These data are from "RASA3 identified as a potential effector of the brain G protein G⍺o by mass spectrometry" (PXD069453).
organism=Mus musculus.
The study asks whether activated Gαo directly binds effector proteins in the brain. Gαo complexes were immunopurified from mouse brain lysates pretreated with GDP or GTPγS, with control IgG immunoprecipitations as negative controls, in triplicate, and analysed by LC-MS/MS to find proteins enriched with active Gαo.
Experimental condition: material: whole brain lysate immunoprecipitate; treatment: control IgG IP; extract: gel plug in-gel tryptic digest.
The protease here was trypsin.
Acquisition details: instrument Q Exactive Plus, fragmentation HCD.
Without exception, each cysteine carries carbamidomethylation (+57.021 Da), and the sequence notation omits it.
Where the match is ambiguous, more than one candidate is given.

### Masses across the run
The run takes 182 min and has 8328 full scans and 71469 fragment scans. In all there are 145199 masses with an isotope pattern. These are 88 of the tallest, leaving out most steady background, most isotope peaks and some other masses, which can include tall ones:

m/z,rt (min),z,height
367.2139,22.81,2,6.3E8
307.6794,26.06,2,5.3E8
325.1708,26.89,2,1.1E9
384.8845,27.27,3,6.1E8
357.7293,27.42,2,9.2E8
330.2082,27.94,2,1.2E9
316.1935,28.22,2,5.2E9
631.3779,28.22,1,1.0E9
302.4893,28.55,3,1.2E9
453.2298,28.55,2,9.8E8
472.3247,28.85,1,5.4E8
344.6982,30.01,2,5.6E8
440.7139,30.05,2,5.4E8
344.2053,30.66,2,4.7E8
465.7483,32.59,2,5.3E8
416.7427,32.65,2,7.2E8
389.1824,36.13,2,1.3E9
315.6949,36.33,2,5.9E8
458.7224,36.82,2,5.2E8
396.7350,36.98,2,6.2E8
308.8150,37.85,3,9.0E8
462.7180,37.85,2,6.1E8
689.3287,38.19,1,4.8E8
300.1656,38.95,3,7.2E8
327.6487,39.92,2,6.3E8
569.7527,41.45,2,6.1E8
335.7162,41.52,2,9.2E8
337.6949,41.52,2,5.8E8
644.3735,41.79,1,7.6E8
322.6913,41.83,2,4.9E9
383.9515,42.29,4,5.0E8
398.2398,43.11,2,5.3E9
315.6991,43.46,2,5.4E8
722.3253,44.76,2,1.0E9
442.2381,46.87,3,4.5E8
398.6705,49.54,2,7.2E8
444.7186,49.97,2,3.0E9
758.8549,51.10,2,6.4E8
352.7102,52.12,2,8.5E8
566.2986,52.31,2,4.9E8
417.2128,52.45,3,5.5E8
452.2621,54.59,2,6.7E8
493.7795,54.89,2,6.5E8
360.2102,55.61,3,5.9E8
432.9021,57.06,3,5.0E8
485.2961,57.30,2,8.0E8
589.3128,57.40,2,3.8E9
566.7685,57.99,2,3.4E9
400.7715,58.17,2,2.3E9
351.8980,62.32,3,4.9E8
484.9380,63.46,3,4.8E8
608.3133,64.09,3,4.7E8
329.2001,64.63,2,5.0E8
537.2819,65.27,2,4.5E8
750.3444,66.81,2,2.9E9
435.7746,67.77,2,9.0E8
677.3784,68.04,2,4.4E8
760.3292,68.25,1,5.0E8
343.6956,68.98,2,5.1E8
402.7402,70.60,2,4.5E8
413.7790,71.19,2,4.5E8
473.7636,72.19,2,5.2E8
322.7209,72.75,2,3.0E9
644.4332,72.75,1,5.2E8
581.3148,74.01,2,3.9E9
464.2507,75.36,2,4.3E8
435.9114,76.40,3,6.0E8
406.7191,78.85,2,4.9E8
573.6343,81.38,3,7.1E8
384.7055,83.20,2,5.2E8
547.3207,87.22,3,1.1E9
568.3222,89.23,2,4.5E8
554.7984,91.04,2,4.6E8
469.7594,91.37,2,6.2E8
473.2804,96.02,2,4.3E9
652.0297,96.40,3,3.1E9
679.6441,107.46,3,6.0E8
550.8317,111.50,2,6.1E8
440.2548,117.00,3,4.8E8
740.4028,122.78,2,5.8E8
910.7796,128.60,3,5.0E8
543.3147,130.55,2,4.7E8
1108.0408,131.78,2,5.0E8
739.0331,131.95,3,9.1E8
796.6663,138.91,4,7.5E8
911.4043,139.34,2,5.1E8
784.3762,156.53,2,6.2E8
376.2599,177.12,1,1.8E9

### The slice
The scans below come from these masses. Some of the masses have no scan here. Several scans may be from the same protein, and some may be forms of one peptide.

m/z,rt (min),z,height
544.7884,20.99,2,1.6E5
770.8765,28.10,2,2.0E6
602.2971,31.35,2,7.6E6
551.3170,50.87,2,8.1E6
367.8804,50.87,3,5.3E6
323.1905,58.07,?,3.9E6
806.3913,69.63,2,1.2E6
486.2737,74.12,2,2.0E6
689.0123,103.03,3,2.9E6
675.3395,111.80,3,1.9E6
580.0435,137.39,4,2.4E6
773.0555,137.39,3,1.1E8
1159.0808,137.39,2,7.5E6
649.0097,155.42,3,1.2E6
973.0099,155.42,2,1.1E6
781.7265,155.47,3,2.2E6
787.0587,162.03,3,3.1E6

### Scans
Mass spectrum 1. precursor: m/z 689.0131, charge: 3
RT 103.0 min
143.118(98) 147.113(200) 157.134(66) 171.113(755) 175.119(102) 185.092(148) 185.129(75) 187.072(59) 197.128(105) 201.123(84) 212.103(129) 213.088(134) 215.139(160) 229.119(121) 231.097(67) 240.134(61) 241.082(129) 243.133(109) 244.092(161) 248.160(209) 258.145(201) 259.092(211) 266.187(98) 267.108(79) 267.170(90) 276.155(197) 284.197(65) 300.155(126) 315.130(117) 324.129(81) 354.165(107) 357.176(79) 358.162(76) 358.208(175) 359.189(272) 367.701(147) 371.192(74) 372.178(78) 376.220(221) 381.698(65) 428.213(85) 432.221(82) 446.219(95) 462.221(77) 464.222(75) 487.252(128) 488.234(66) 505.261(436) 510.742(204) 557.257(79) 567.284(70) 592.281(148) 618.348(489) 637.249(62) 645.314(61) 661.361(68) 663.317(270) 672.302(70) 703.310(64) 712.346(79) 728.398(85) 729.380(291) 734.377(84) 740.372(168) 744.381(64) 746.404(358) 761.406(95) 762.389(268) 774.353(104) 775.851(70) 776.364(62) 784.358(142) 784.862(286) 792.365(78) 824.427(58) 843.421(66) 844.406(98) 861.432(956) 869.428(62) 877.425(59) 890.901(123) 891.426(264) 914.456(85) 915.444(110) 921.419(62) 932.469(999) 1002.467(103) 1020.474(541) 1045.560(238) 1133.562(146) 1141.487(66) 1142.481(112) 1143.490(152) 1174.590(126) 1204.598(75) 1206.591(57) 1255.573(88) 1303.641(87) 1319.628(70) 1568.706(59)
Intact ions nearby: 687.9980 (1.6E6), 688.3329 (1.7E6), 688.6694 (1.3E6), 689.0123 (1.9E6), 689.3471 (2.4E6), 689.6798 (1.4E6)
Fragment matches: 147.113: y1 +K | 248.160: y2 +T | 376.220: y3 +Q | 505.261: y4 +E | 618.348: y5 +L | 746.404: y6 +Q | 861.432: y7 +D | 932.469: y8 +A | 1045.560: y9 +L | 1174.590: y10 +E | 1303.641: y11 +E | 240.134: b2 +(pyro)-QK | 464.222: b4 +HS | 592.281: b5 +Q | 663.317: b6 +A | 762.389: b7 +V | 381.698: b7++ | 891.426: b8 +E | 446.219: b8++ | 1020.474: b9 +E | 510.742: b9++ | 1133.562: b10 +L | 567.284: b10++ | 1204.598: b11 +A | 1319.628: b12 +D | 358.208: y3-H2O | 487.252: y4-H2O | 488.234: y4-NH3 | 728.398: y6-H2O | 729.380: y6-NH3 | 843.421: y7-H2O | 844.406: y7-NH3 | 914.456: y8-H2O | 915.444: y8-NH3 | 645.314: b6-H2O | 744.381: b7-H2O | 1002.467: b9-H2O | 143.118: internal AV-CO | 157.134: internal LA-CO | 171.113: internal AV | 185.129: internal LA | 187.072: internal AD | 201.123: internal VE-CO | 215.139: internal EL-CO | 229.119: internal VE | 231.097: internal EE-CO | 241.082: internal EE-H2O | 243.133: internal EL | 244.092: internal DQ | 259.092: internal EE | 300.155: internal AVE | 315.130: internal ADQ | 354.165: internal EEL-H2O | 357.176: internal DQL | 358.162: internal VEE | 371.192: internal QLE | 372.178: internal EEL | 428.213: internal QAVE
Best match: (pyro)-QKHSQAVEELADQLEQTK
ID confidence: 0.99

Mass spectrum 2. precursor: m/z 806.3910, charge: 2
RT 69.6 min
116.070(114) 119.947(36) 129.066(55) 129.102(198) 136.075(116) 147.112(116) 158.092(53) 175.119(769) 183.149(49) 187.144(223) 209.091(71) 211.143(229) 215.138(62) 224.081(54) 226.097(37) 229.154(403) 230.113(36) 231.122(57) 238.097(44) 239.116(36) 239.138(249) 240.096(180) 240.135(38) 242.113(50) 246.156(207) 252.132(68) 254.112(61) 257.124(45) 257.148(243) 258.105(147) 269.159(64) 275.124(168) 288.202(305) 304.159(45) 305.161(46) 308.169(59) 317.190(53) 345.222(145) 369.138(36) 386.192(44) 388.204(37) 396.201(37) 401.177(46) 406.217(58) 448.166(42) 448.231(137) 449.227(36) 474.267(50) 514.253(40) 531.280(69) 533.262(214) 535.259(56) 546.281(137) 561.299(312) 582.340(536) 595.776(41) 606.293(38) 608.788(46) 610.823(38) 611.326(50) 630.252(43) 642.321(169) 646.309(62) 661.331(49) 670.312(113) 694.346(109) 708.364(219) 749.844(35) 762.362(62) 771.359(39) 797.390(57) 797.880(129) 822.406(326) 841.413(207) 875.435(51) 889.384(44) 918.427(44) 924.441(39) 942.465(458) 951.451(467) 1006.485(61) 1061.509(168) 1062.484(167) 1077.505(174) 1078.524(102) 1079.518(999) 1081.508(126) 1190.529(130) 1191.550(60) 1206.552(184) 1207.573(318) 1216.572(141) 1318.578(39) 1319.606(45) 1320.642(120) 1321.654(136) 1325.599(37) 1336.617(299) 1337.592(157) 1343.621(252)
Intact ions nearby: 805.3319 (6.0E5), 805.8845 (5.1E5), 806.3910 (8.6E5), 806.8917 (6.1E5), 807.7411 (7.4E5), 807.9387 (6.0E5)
Fragment matches: 175.119: y1 +R | 304.159: y2 +E | 546.281: y4 +LE | 762.362: y6 +TD | 875.435: y7 +I | 1006.485: y8 +M | 1077.505: y9 +A | 1206.552: y10 +E | 1343.621: y11 +H | 269.159: b2 +(+26)-NK | 406.217: b3 +H | 535.259: b4 +E | 606.293: b5 +A | 951.451: b8 +MIT | 158.092: y1-NH3 | 1325.599: y11-H2O | 252.132: b2-NH3 | 388.204: b3-H2O | 646.309: b11-NH3++ | 797.390: parent-H2O++ | 797.880: parent-NH3++
Best match: (+26)-NKHEAMITDLEER
ID confidence: 0.80

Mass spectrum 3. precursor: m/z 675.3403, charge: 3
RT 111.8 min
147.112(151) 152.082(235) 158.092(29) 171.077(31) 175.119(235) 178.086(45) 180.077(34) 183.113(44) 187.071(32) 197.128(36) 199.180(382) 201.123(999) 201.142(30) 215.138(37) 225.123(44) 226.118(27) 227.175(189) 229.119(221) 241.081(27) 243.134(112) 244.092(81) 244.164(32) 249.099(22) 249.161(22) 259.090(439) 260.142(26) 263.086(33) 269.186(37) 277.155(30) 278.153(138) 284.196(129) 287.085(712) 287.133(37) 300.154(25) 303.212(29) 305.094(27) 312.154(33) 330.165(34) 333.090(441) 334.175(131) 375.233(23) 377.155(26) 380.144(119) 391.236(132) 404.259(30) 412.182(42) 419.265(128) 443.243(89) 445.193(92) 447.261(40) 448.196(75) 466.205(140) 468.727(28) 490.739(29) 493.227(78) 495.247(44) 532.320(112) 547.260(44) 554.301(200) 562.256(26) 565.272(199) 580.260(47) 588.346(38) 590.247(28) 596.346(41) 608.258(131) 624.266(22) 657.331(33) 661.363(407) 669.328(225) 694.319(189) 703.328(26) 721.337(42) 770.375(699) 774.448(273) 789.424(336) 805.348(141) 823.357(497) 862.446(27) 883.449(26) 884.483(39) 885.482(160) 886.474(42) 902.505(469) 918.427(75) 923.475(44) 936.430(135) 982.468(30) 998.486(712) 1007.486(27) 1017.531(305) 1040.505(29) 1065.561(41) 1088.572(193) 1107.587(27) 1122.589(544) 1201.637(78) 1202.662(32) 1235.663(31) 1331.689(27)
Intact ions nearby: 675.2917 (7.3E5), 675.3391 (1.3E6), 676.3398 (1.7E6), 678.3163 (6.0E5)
Fragment matches: 175.119: y1 +R | 303.212: y2 +K | 404.259: y3 +T | 532.320: y4 +Q | 661.363: y5 +E | 774.448: y6 +L | 902.505: y7 +Q | 1017.531: y8 +D | 1088.572: y9 +A | 180.077: b1 +(ac)-H | 466.205: b4 +SQA | 565.272: b5 +V | 694.319: b6 +E | 823.357: b7 +E | 412.182: b7++ | 468.727: b8++ +L | 1007.486: b9 +A | 158.092: y1-NH3 | 885.482: y7-NH3 | 443.243: y7-NH3++ | 657.331: y11-NH3++ | 249.099: b2-H2O | 377.155: b3-H2O | 448.196: b4-H2O | 547.260: b5-H2O | 805.348: b7-H2O | 918.427: b8-H2O | 152.082: a1 | 669.328: parent-H2O+++ | 287.133: internal SQA | 300.154: internal AVE
Best match: (ac)-HSQAVEELADQLEQTKR
ID confidence: 0.80

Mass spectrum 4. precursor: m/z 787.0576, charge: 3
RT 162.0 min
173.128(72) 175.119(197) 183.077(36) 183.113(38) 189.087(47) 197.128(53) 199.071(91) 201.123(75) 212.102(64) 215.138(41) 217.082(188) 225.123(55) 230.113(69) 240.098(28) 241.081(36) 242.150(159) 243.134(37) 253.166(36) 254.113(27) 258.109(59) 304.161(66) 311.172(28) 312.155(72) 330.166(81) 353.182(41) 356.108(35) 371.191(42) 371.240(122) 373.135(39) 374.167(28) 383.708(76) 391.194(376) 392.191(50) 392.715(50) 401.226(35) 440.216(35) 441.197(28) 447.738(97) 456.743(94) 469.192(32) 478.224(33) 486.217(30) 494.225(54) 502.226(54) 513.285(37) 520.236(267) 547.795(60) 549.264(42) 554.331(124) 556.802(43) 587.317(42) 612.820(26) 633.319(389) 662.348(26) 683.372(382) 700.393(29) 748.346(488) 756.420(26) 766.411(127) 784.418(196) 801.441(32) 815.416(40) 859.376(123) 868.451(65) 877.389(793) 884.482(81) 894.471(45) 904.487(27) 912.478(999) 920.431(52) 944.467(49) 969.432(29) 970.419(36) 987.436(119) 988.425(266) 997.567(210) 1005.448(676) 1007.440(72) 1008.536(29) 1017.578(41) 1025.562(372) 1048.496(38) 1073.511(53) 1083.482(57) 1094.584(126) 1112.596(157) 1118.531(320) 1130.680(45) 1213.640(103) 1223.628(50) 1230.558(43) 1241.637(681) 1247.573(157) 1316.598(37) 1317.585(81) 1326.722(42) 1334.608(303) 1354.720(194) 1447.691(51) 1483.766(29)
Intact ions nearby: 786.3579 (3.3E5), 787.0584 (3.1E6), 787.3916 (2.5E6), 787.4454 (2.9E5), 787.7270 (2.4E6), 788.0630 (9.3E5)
Fragment matches: 175.119: y1 +R | 304.161: y2 +E | 391.194: y3 +S | 520.236: y4 +E | 633.319: y5 +L | 748.346: y6 +D | 877.389: y7 +E | 1005.448: y8 +Q | 1118.531: y9 +L | 1247.573: y10 +E | 1334.608: y11 +S | 1447.691: y12 +I | 554.331: b4 | 683.372: b5 +E | 784.418: b6 +T | 392.715: b6++ | 912.478: b7 +Q | 456.743: b7++ | 1025.562: b8 +I | 513.285: b8++ | 1112.596: b9 +S | 556.802: b9++ | 1241.637: b10 +E | 1354.720: b11 +L | 374.167: y3-NH3 | 502.226: y4-H2O | 859.376: y7-H2O | 987.436: y8-H2O | 988.425: y8-NH3 | 494.225: y8-H2O++ | 1230.558: y10-NH3 | 1316.598: y11-H2O | 1317.585: y11-NH3 | 766.411: b6-H2O | 383.708: b6-H2O++ | 894.471: b7-H2O | 447.738: b7-H2O++ | 1008.536: b8-NH3 | 1094.584: b9-H2O | 547.795: b9-H2O++ | 1223.628: b10-H2O | 756.420: a6 | 884.482: a7 | 997.567: a8 | 1213.640: a10 | 1326.722: a11 | 173.128: internal IS-CO | 183.113: internal IS-H2O | 189.087: internal SE-CO | 199.071: internal SE-H2O | 201.123: internal IS | 212.102: internal TQ-H2O | 215.138: internal EL-CO | 217.082: internal SE | 225.123: internal EL-H2O | 230.113: internal TQ | 240.098: internal QE-H2O | 242.150: internal QI | 243.134: internal EL | 258.109: internal QE | 312.155: internal ISE-H2O | 330.166: internal ISE | 353.182: internal ELQ-H2O | 371.191: internal ELQ | 373.135: internal QED | 486.217: internal LQED
Best match: (ac)-IRELETQISELQEDLESER
ID confidence: 0.60

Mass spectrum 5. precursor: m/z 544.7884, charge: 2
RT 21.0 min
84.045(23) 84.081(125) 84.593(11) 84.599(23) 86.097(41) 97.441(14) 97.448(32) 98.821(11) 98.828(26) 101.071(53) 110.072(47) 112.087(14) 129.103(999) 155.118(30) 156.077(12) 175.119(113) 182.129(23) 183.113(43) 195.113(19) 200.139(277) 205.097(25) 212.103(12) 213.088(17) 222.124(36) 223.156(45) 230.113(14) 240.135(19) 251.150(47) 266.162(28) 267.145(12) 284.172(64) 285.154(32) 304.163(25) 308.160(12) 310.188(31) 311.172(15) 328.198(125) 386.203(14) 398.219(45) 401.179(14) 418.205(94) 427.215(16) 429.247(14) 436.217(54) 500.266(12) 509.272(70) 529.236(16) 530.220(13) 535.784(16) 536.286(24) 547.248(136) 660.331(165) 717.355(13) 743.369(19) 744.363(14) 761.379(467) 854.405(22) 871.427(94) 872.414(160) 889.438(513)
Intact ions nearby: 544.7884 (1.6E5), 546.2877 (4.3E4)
Fragment matches: 175.119: y1 +R | 304.163: y2 +E | 418.205: y3 +N | 547.248: y4 +E | 660.331: y5 +L | 761.379: y6 +T | 889.438: y7 +Q | 509.272: y8++ +K | 200.139: b2 +AK | 328.198: b3 +Q | 429.247: b4 +T | 401.179: y3-NH3 | 529.236: y4-H2O | 530.220: y4-NH3 | 743.369: y6-H2O | 871.427: y7-H2O | 872.414: y7-NH3 | 436.217: y7-H2O++ | 500.266: y8-H2O++ | 182.129: b2-H2O | 183.113: b2-NH3 | 310.188: b3-H2O | 311.172: b3-NH3 | 535.784: parent-H2O++ | 212.103: internal QT-H2O | 230.113: internal QT | 84.045: Imm-E-H2O | 84.081: Imm-K-NH3 | 86.097: Imm-L/I | 101.071: Imm-Q | 112.087: Imm-R-NH3
Best match: AKQTLENER
ID confidence: 0.99

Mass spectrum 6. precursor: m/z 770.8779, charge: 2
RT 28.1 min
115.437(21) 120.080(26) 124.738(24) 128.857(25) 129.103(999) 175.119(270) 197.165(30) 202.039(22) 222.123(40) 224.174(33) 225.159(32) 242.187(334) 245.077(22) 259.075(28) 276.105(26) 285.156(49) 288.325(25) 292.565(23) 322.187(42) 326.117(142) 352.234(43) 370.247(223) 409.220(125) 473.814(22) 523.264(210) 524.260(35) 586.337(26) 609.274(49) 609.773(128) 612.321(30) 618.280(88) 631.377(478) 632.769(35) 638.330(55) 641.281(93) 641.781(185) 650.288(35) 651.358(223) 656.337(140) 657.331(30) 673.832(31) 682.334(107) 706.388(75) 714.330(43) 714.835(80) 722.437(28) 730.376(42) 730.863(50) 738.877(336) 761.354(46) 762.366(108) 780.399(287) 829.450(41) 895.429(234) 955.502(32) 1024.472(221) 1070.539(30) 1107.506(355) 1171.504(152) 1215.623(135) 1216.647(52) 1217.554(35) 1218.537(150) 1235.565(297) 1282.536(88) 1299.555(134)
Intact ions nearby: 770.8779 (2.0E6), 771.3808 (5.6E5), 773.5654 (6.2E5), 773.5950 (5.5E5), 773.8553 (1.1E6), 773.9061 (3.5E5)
Fragment matches: 175.119: y1 +R | 322.187: y2 +F | 409.220: y3 +S | 523.264: y4 +N | 651.358: y5 +K | 780.399: y6 +E | 895.429: y7 +D | 1024.472: y8 +E | 1171.504: y9 +M(ox) | 1299.555: y10 +Q | 650.288: y10++ | 714.330: y11++ +K | 242.187: b2 +LK | 370.247: b3 +Q | 761.354: b6 +M(ox)ED | 1107.506: y9-CH4SO | 1235.565: y10-CH4SO | 1282.536: y10-NH3 | 641.281: y10-H2O++ | 641.781: y10-NH3++ | 682.334: y11-CH4SO++ | 224.174: b2-H2O | 225.159: b2-NH3 | 352.234: b3-H2O | 738.877: parent-CH4SO++ | 762.366: parent-NH3++ | 245.077: internal ED | 120.080: Imm-F
Best match: LKQM(ox)EDEKNSFR
ID confidence: 0.99

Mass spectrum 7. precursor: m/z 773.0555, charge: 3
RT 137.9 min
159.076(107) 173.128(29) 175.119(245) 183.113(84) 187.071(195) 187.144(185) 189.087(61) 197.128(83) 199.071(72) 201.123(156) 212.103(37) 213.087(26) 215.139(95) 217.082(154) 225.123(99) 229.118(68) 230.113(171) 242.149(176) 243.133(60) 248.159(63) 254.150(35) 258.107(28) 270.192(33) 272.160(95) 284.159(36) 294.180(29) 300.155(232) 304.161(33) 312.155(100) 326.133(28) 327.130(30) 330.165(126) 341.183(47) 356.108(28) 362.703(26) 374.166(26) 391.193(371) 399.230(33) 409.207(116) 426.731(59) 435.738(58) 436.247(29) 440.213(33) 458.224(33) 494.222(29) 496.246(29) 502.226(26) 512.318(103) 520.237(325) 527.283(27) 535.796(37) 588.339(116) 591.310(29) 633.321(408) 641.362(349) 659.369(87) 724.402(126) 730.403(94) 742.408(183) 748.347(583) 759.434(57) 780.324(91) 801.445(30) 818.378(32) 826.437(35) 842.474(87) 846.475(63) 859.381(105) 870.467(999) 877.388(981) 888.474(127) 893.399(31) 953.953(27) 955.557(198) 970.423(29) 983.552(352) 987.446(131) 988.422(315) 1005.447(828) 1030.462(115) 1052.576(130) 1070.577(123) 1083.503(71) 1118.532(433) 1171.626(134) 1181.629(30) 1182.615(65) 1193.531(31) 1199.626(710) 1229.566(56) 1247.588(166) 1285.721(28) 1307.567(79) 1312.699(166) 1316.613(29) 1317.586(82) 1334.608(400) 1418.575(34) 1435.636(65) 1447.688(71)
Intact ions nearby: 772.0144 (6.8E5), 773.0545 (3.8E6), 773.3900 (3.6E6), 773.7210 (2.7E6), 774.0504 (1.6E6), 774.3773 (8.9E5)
Fragment matches: 175.119: y1 +R | 304.161: y2 +E | 391.193: y3 +S | 520.237: y4 +E | 633.321: y5 +L | 748.347: y6 +D | 877.388: y7 +E | 1005.447: y8 +Q | 1118.532: y9 +L | 1334.608: y11 +SE | 1447.688: y12 +I | 270.192: b2 +IR | 512.318: b4 +EL | 641.362: b5 +E | 742.408: b6 +T | 870.467: b7 +Q | 435.738: b7++ | 983.552: b8 +I | 1070.577: b9 +S | 535.796: b9++ | 1199.626: b10 +E | 1312.699: b11 +L | 374.166: y3-NH3 | 502.226: y4-H2O | 859.381: y7-H2O | 987.446: y8-H2O | 988.422: y8-NH3 | 494.222: y8-H2O++ | 1229.566: y10-H2O | 1317.586: y11-NH3 | 724.402: b6-H2O | 362.703: b6-H2O++ | 426.731: b7-H2O++ | 1052.576: b9-H2O | 527.283: b9-NH3++ | 591.310: b10-H2O++ | 842.474: a7 | 955.557: a8 | 1171.626: a10 | 173.128: internal IS-CO | 183.113: internal IS-H2O | 189.087: internal SE-CO | 199.071: internal SE-H2O | 201.123: internal IS | 212.103: internal TQ-H2O | 215.139: internal EL-CO | 217.082: internal SE | 225.123: internal EL-H2O | 229.118: internal DL | 230.113: internal TQ | 242.149: internal QI | 243.133: internal EL | 258.107: internal QE | 312.155: internal ISE-H2O | 330.165: internal ISE | 458.224: internal QISE
Best match: IRELETQISELQEDLESER
ID confidence: 0.99

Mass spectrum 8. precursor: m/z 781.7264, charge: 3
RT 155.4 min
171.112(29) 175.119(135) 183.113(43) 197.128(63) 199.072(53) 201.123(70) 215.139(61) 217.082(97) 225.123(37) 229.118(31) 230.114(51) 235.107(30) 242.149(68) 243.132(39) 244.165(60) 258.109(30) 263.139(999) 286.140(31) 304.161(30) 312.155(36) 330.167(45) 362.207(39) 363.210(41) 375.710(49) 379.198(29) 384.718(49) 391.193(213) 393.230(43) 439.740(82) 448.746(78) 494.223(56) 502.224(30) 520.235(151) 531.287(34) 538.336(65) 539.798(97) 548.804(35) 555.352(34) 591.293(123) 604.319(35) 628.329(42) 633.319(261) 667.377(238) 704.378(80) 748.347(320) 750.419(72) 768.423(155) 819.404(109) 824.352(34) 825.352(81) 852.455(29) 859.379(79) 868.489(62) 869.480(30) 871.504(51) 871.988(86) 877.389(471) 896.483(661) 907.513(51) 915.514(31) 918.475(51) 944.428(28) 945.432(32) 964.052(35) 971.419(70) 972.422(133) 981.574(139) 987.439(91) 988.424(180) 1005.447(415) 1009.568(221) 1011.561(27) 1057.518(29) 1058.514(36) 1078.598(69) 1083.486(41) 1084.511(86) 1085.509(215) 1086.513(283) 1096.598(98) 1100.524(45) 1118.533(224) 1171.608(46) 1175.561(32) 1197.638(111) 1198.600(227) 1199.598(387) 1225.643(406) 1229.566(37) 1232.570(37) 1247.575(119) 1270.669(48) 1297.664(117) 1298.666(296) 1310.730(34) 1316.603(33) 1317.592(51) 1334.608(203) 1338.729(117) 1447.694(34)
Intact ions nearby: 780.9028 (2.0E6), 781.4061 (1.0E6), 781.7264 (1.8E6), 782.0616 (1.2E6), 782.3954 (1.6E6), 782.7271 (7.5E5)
Compared with scan 7, this peptide measures about 26.01 Da heavier. Recurring here: that scan's y4, y5, y6, y7, y8, y9, y11 and y12. Moved by the same mass, divided by the ion's charge: scan 7's b4 to 538.336, b5 to 667.377, b6 to 768.423, b7 to 896.483, b7++ to 448.746.
Fragment matches: 175.119: y1 +R | 304.161: y2 +E | 391.193: y3 +S | 520.235: y4 +E | 633.319: y5 +L | 748.347: y6 +D | 877.389: y7 +E | 1005.447: y8 +Q | 1118.533: y9 +L | 1247.575: y10 +E | 1334.608: y11 +S | 1447.694: y12 +I | 538.336: b4 | 667.377: b5 +E | 768.423: b6 +T | 384.718: b6++ | 896.483: b7 +Q | 448.746: b7++ | 1009.568: b8 +I | 1096.598: b9 +S | 548.804: b9++ | 1225.643: b10 +E | 1338.729: b11 +L | 502.224: y4-H2O | 859.379: y7-H2O | 987.439: y8-H2O | 988.424: y8-NH3 | 494.223: y8-H2O++ | 1100.524: y9-H2O | 1229.566: y10-H2O | 1316.603: y11-H2O | 1317.592: y11-NH3 | 750.419: b6-H2O | 375.710: b6-H2O++ | 439.740: b7-H2O++ | 1078.598: b9-H2O | 539.798: b9-H2O++ | 604.319: b10-H2O++ | 868.489: a7 | 981.574: a8 | 1310.730: a11 | 183.113: internal IS-H2O | 199.072: internal SE-H2O | 201.123: internal IS | 215.139: internal EL-CO | 217.082: internal SE | 225.123: internal EL-H2O | 229.118: internal DL | 230.114: internal TQ | 242.149: internal QI | 243.132: internal EL | 258.109: internal QE | 312.155: internal ISE-H2O | 330.167: internal ISE
Best match: (+26)-IRELETQISELQEDLESER
ID confidence: 0.75

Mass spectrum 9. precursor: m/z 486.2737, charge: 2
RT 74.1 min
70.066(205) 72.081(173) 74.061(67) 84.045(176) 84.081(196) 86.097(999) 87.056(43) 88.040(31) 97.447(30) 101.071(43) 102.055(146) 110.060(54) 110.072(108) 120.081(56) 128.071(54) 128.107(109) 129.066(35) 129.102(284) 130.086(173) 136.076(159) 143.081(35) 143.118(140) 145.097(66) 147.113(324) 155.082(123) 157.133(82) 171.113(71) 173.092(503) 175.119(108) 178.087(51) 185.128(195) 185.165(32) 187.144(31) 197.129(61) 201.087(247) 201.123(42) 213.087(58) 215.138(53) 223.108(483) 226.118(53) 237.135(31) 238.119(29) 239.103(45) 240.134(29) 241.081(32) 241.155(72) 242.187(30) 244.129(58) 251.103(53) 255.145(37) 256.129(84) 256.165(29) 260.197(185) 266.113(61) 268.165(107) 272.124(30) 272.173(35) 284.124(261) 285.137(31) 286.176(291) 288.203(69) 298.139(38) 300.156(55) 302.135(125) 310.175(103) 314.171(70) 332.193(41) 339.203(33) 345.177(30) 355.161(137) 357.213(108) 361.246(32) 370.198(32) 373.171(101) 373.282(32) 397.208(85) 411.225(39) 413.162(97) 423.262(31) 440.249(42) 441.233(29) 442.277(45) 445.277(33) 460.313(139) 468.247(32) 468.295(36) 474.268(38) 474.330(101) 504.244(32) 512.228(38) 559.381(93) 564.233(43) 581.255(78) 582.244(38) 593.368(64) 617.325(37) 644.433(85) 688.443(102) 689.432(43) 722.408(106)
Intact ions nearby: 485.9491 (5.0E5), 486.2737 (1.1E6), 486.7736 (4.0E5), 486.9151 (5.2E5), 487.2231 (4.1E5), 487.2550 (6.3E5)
Fragment matches: 147.113: y1 +K | 260.197: y2 +L | 373.282: y3 +I | 460.313: y4 +S | 559.381: y5 +V | 284.124: b2 +(+26)-EQ | 413.162: b3 +E | 129.102: y1-H2O | 130.086: y1-NH3 | 242.187: y2-H2O | 266.113: b2-H2O | 581.255: b5-H2O | 582.244: b5-NH3 | 128.071: a1 | 256.129: a2 | 72.081: Imm-V | 84.045: Imm-E-H2O | 84.081: Imm-K-NH3 | 86.097: Imm-L/I | 101.071: Imm-Q | 102.055: Imm-E
Best match: (+26)-EQEVSILK
ID confidence: 0.90

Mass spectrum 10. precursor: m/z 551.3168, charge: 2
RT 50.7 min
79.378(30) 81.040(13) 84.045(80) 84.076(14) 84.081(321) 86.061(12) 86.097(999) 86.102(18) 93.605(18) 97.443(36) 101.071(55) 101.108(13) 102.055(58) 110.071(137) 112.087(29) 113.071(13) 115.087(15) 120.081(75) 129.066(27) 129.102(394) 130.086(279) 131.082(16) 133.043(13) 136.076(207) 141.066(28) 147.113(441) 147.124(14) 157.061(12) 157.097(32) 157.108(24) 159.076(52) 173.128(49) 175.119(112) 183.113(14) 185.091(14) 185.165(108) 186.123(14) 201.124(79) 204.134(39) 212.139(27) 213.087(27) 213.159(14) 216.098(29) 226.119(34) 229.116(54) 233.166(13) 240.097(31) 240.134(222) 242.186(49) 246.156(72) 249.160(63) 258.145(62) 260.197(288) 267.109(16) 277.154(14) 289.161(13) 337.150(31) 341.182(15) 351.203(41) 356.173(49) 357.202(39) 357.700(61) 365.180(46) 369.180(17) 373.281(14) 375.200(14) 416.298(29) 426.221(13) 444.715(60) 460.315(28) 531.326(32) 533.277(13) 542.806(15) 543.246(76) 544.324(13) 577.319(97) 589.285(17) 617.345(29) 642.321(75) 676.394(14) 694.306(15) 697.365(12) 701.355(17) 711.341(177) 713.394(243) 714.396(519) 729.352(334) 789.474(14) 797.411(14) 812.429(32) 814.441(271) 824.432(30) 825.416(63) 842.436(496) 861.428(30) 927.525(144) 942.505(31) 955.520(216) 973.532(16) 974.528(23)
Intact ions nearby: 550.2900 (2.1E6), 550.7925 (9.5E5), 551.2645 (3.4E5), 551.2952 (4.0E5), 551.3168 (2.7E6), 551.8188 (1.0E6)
Compared with scan 9, the neutral mass is about 130.09 Da heavier. The peaks in common include that scan's y1, y2, y3 and y4.
Fragment matches: 147.113: y1 +K | 260.197: y2 +L | 373.281: y3 +I | 460.315: y4 +S | 642.321: b5 | 729.352: b6 +S | 365.180: b6++ | 842.436: b7 +I | 955.520: b8 +L | 129.102: y1-H2O | 130.086: y1-NH3 | 242.186: y2-H2O | 711.341: b6-H2O | 356.173: b6-H2O++ | 824.432: b7-H2O | 825.416: b7-NH3 | 701.355: a6 | 814.441: a7 | 927.525: a8 | 542.806: parent-NH3++ | 173.128: internal SI-CO | 183.113: internal SI-H2O | 201.124: internal SI | 229.116: internal EV | 84.045: Imm-E-H2O | 84.081: Imm-K-NH3 | 86.097: Imm-L/I | 101.071: Imm-Q | 101.108: Imm-K | 102.055: Imm-E | 112.087: Imm-R-NH3
Best match: REQEVSILK
ID confidence: 0.99

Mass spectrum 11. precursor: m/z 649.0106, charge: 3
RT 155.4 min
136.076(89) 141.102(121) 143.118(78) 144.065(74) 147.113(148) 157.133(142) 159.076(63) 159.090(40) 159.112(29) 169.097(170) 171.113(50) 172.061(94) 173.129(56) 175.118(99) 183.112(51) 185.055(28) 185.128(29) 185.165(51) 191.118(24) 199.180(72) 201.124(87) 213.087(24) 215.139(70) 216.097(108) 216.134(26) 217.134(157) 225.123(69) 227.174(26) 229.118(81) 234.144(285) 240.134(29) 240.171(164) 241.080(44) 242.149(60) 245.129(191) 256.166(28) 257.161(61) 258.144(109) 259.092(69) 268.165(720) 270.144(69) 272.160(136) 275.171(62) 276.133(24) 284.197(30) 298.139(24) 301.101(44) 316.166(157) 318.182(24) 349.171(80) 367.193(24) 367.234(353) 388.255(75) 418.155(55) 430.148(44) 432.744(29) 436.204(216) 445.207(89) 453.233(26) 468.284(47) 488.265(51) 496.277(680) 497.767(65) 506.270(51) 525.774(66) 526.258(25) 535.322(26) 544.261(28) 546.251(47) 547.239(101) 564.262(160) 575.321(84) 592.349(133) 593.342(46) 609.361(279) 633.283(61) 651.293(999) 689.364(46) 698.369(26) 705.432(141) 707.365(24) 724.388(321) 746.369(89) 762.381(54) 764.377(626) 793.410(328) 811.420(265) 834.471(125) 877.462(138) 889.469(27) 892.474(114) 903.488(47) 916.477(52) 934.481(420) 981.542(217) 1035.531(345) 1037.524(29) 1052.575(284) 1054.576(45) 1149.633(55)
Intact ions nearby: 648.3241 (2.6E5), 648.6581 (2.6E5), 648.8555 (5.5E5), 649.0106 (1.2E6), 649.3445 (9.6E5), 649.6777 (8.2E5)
Fragment matches: 147.113: y1 +K | 234.144: y2 +S | 349.171: y3 +D | 436.204: y4 +S | 564.262: y5 +Q | 651.293: y6 +S | 764.377: y7 +L | 877.462: y8 +L | 934.481: y9 +G | 1035.531: y10 +T | 268.165: b2 +(+26)-LQ | 367.234: b3 +V | 496.277: b4 +E | 609.361: b5 +L | 724.388: b6 +D | 811.420: b7 +S | 216.134: y2-H2O | 546.251: y5-H2O | 547.239: y5-NH3 | 633.283: y6-H2O | 746.369: y7-H2O | 916.477: y9-H2O | 707.365: b6-NH3 | 793.410: b7-H2O | 892.474: b8-H2O | 240.171: a2 | 468.284: a4 | 143.118: internal GL-CO | 159.076: internal TG | 171.113: internal GL | 173.129: internal VT-CO | 183.112: internal VT-H2O | 199.180: internal LL-CO | 201.124: internal VT | 216.097: internal SQ | 227.174: internal LL | 229.118: internal VE | 240.134: internal VTG-H2O | 258.144: internal VTG | 272.160: internal TGL | 284.197: internal GLL | 418.155: internal SQSD
Best match: (+26)-LQVELDSVTGLLSQSDSK
ID confidence: 0.90

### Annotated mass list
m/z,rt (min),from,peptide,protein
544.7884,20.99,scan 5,AKQTLENER,Myh9
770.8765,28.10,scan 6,LKQM(ox)EDEKNSFR,Myh9
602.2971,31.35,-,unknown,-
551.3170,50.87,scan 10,REQEVSILK,Myh9
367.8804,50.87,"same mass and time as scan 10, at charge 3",REQEVSILK,Myh9
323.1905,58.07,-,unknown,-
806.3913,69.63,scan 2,(+26)-NKHEAMITDLEER (uncertain),"Myh9, if the peptide is right"
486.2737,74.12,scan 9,(+26)-EQEVSILK,Myh9
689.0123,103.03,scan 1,(pyro)-QKHSQAVEELADQLEQTK,Myh9
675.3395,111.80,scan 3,(ac)-HSQAVEELADQLEQTKR (uncertain),"Myh9, if the peptide is right"
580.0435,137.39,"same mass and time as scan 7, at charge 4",IRELETQISELQEDLESER,Myh9
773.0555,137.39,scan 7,IRELETQISELQEDLESER,Myh9
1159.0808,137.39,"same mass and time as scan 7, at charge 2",IRELETQISELQEDLESER,Myh9
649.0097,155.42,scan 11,(+26)-LQVELDSVTGLLSQSDSK,Myh9
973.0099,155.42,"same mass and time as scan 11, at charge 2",(+26)-LQVELDSVTGLLSQSDSK,Myh9
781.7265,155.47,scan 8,(+26)-IRELETQISELQEDLESER (uncertain),"Myh9, if the peptide is right"
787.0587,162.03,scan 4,(ac)-IRELETQISELQEDLESER (uncertain),"Myh9, if the peptide is right"

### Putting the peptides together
- Scans 1, 5, 6, 7, 9, 10 and 11: 7 peptides of Myosin-9 (Myh9, Q8VDD5). These scans cover residues 1106-1124, 1165-1173, 1192-1209, 1218-1226, 1278-1295 and 1331-1342 of its 1960 residues. Scans 2, 3, 4 and 8 may belong here too.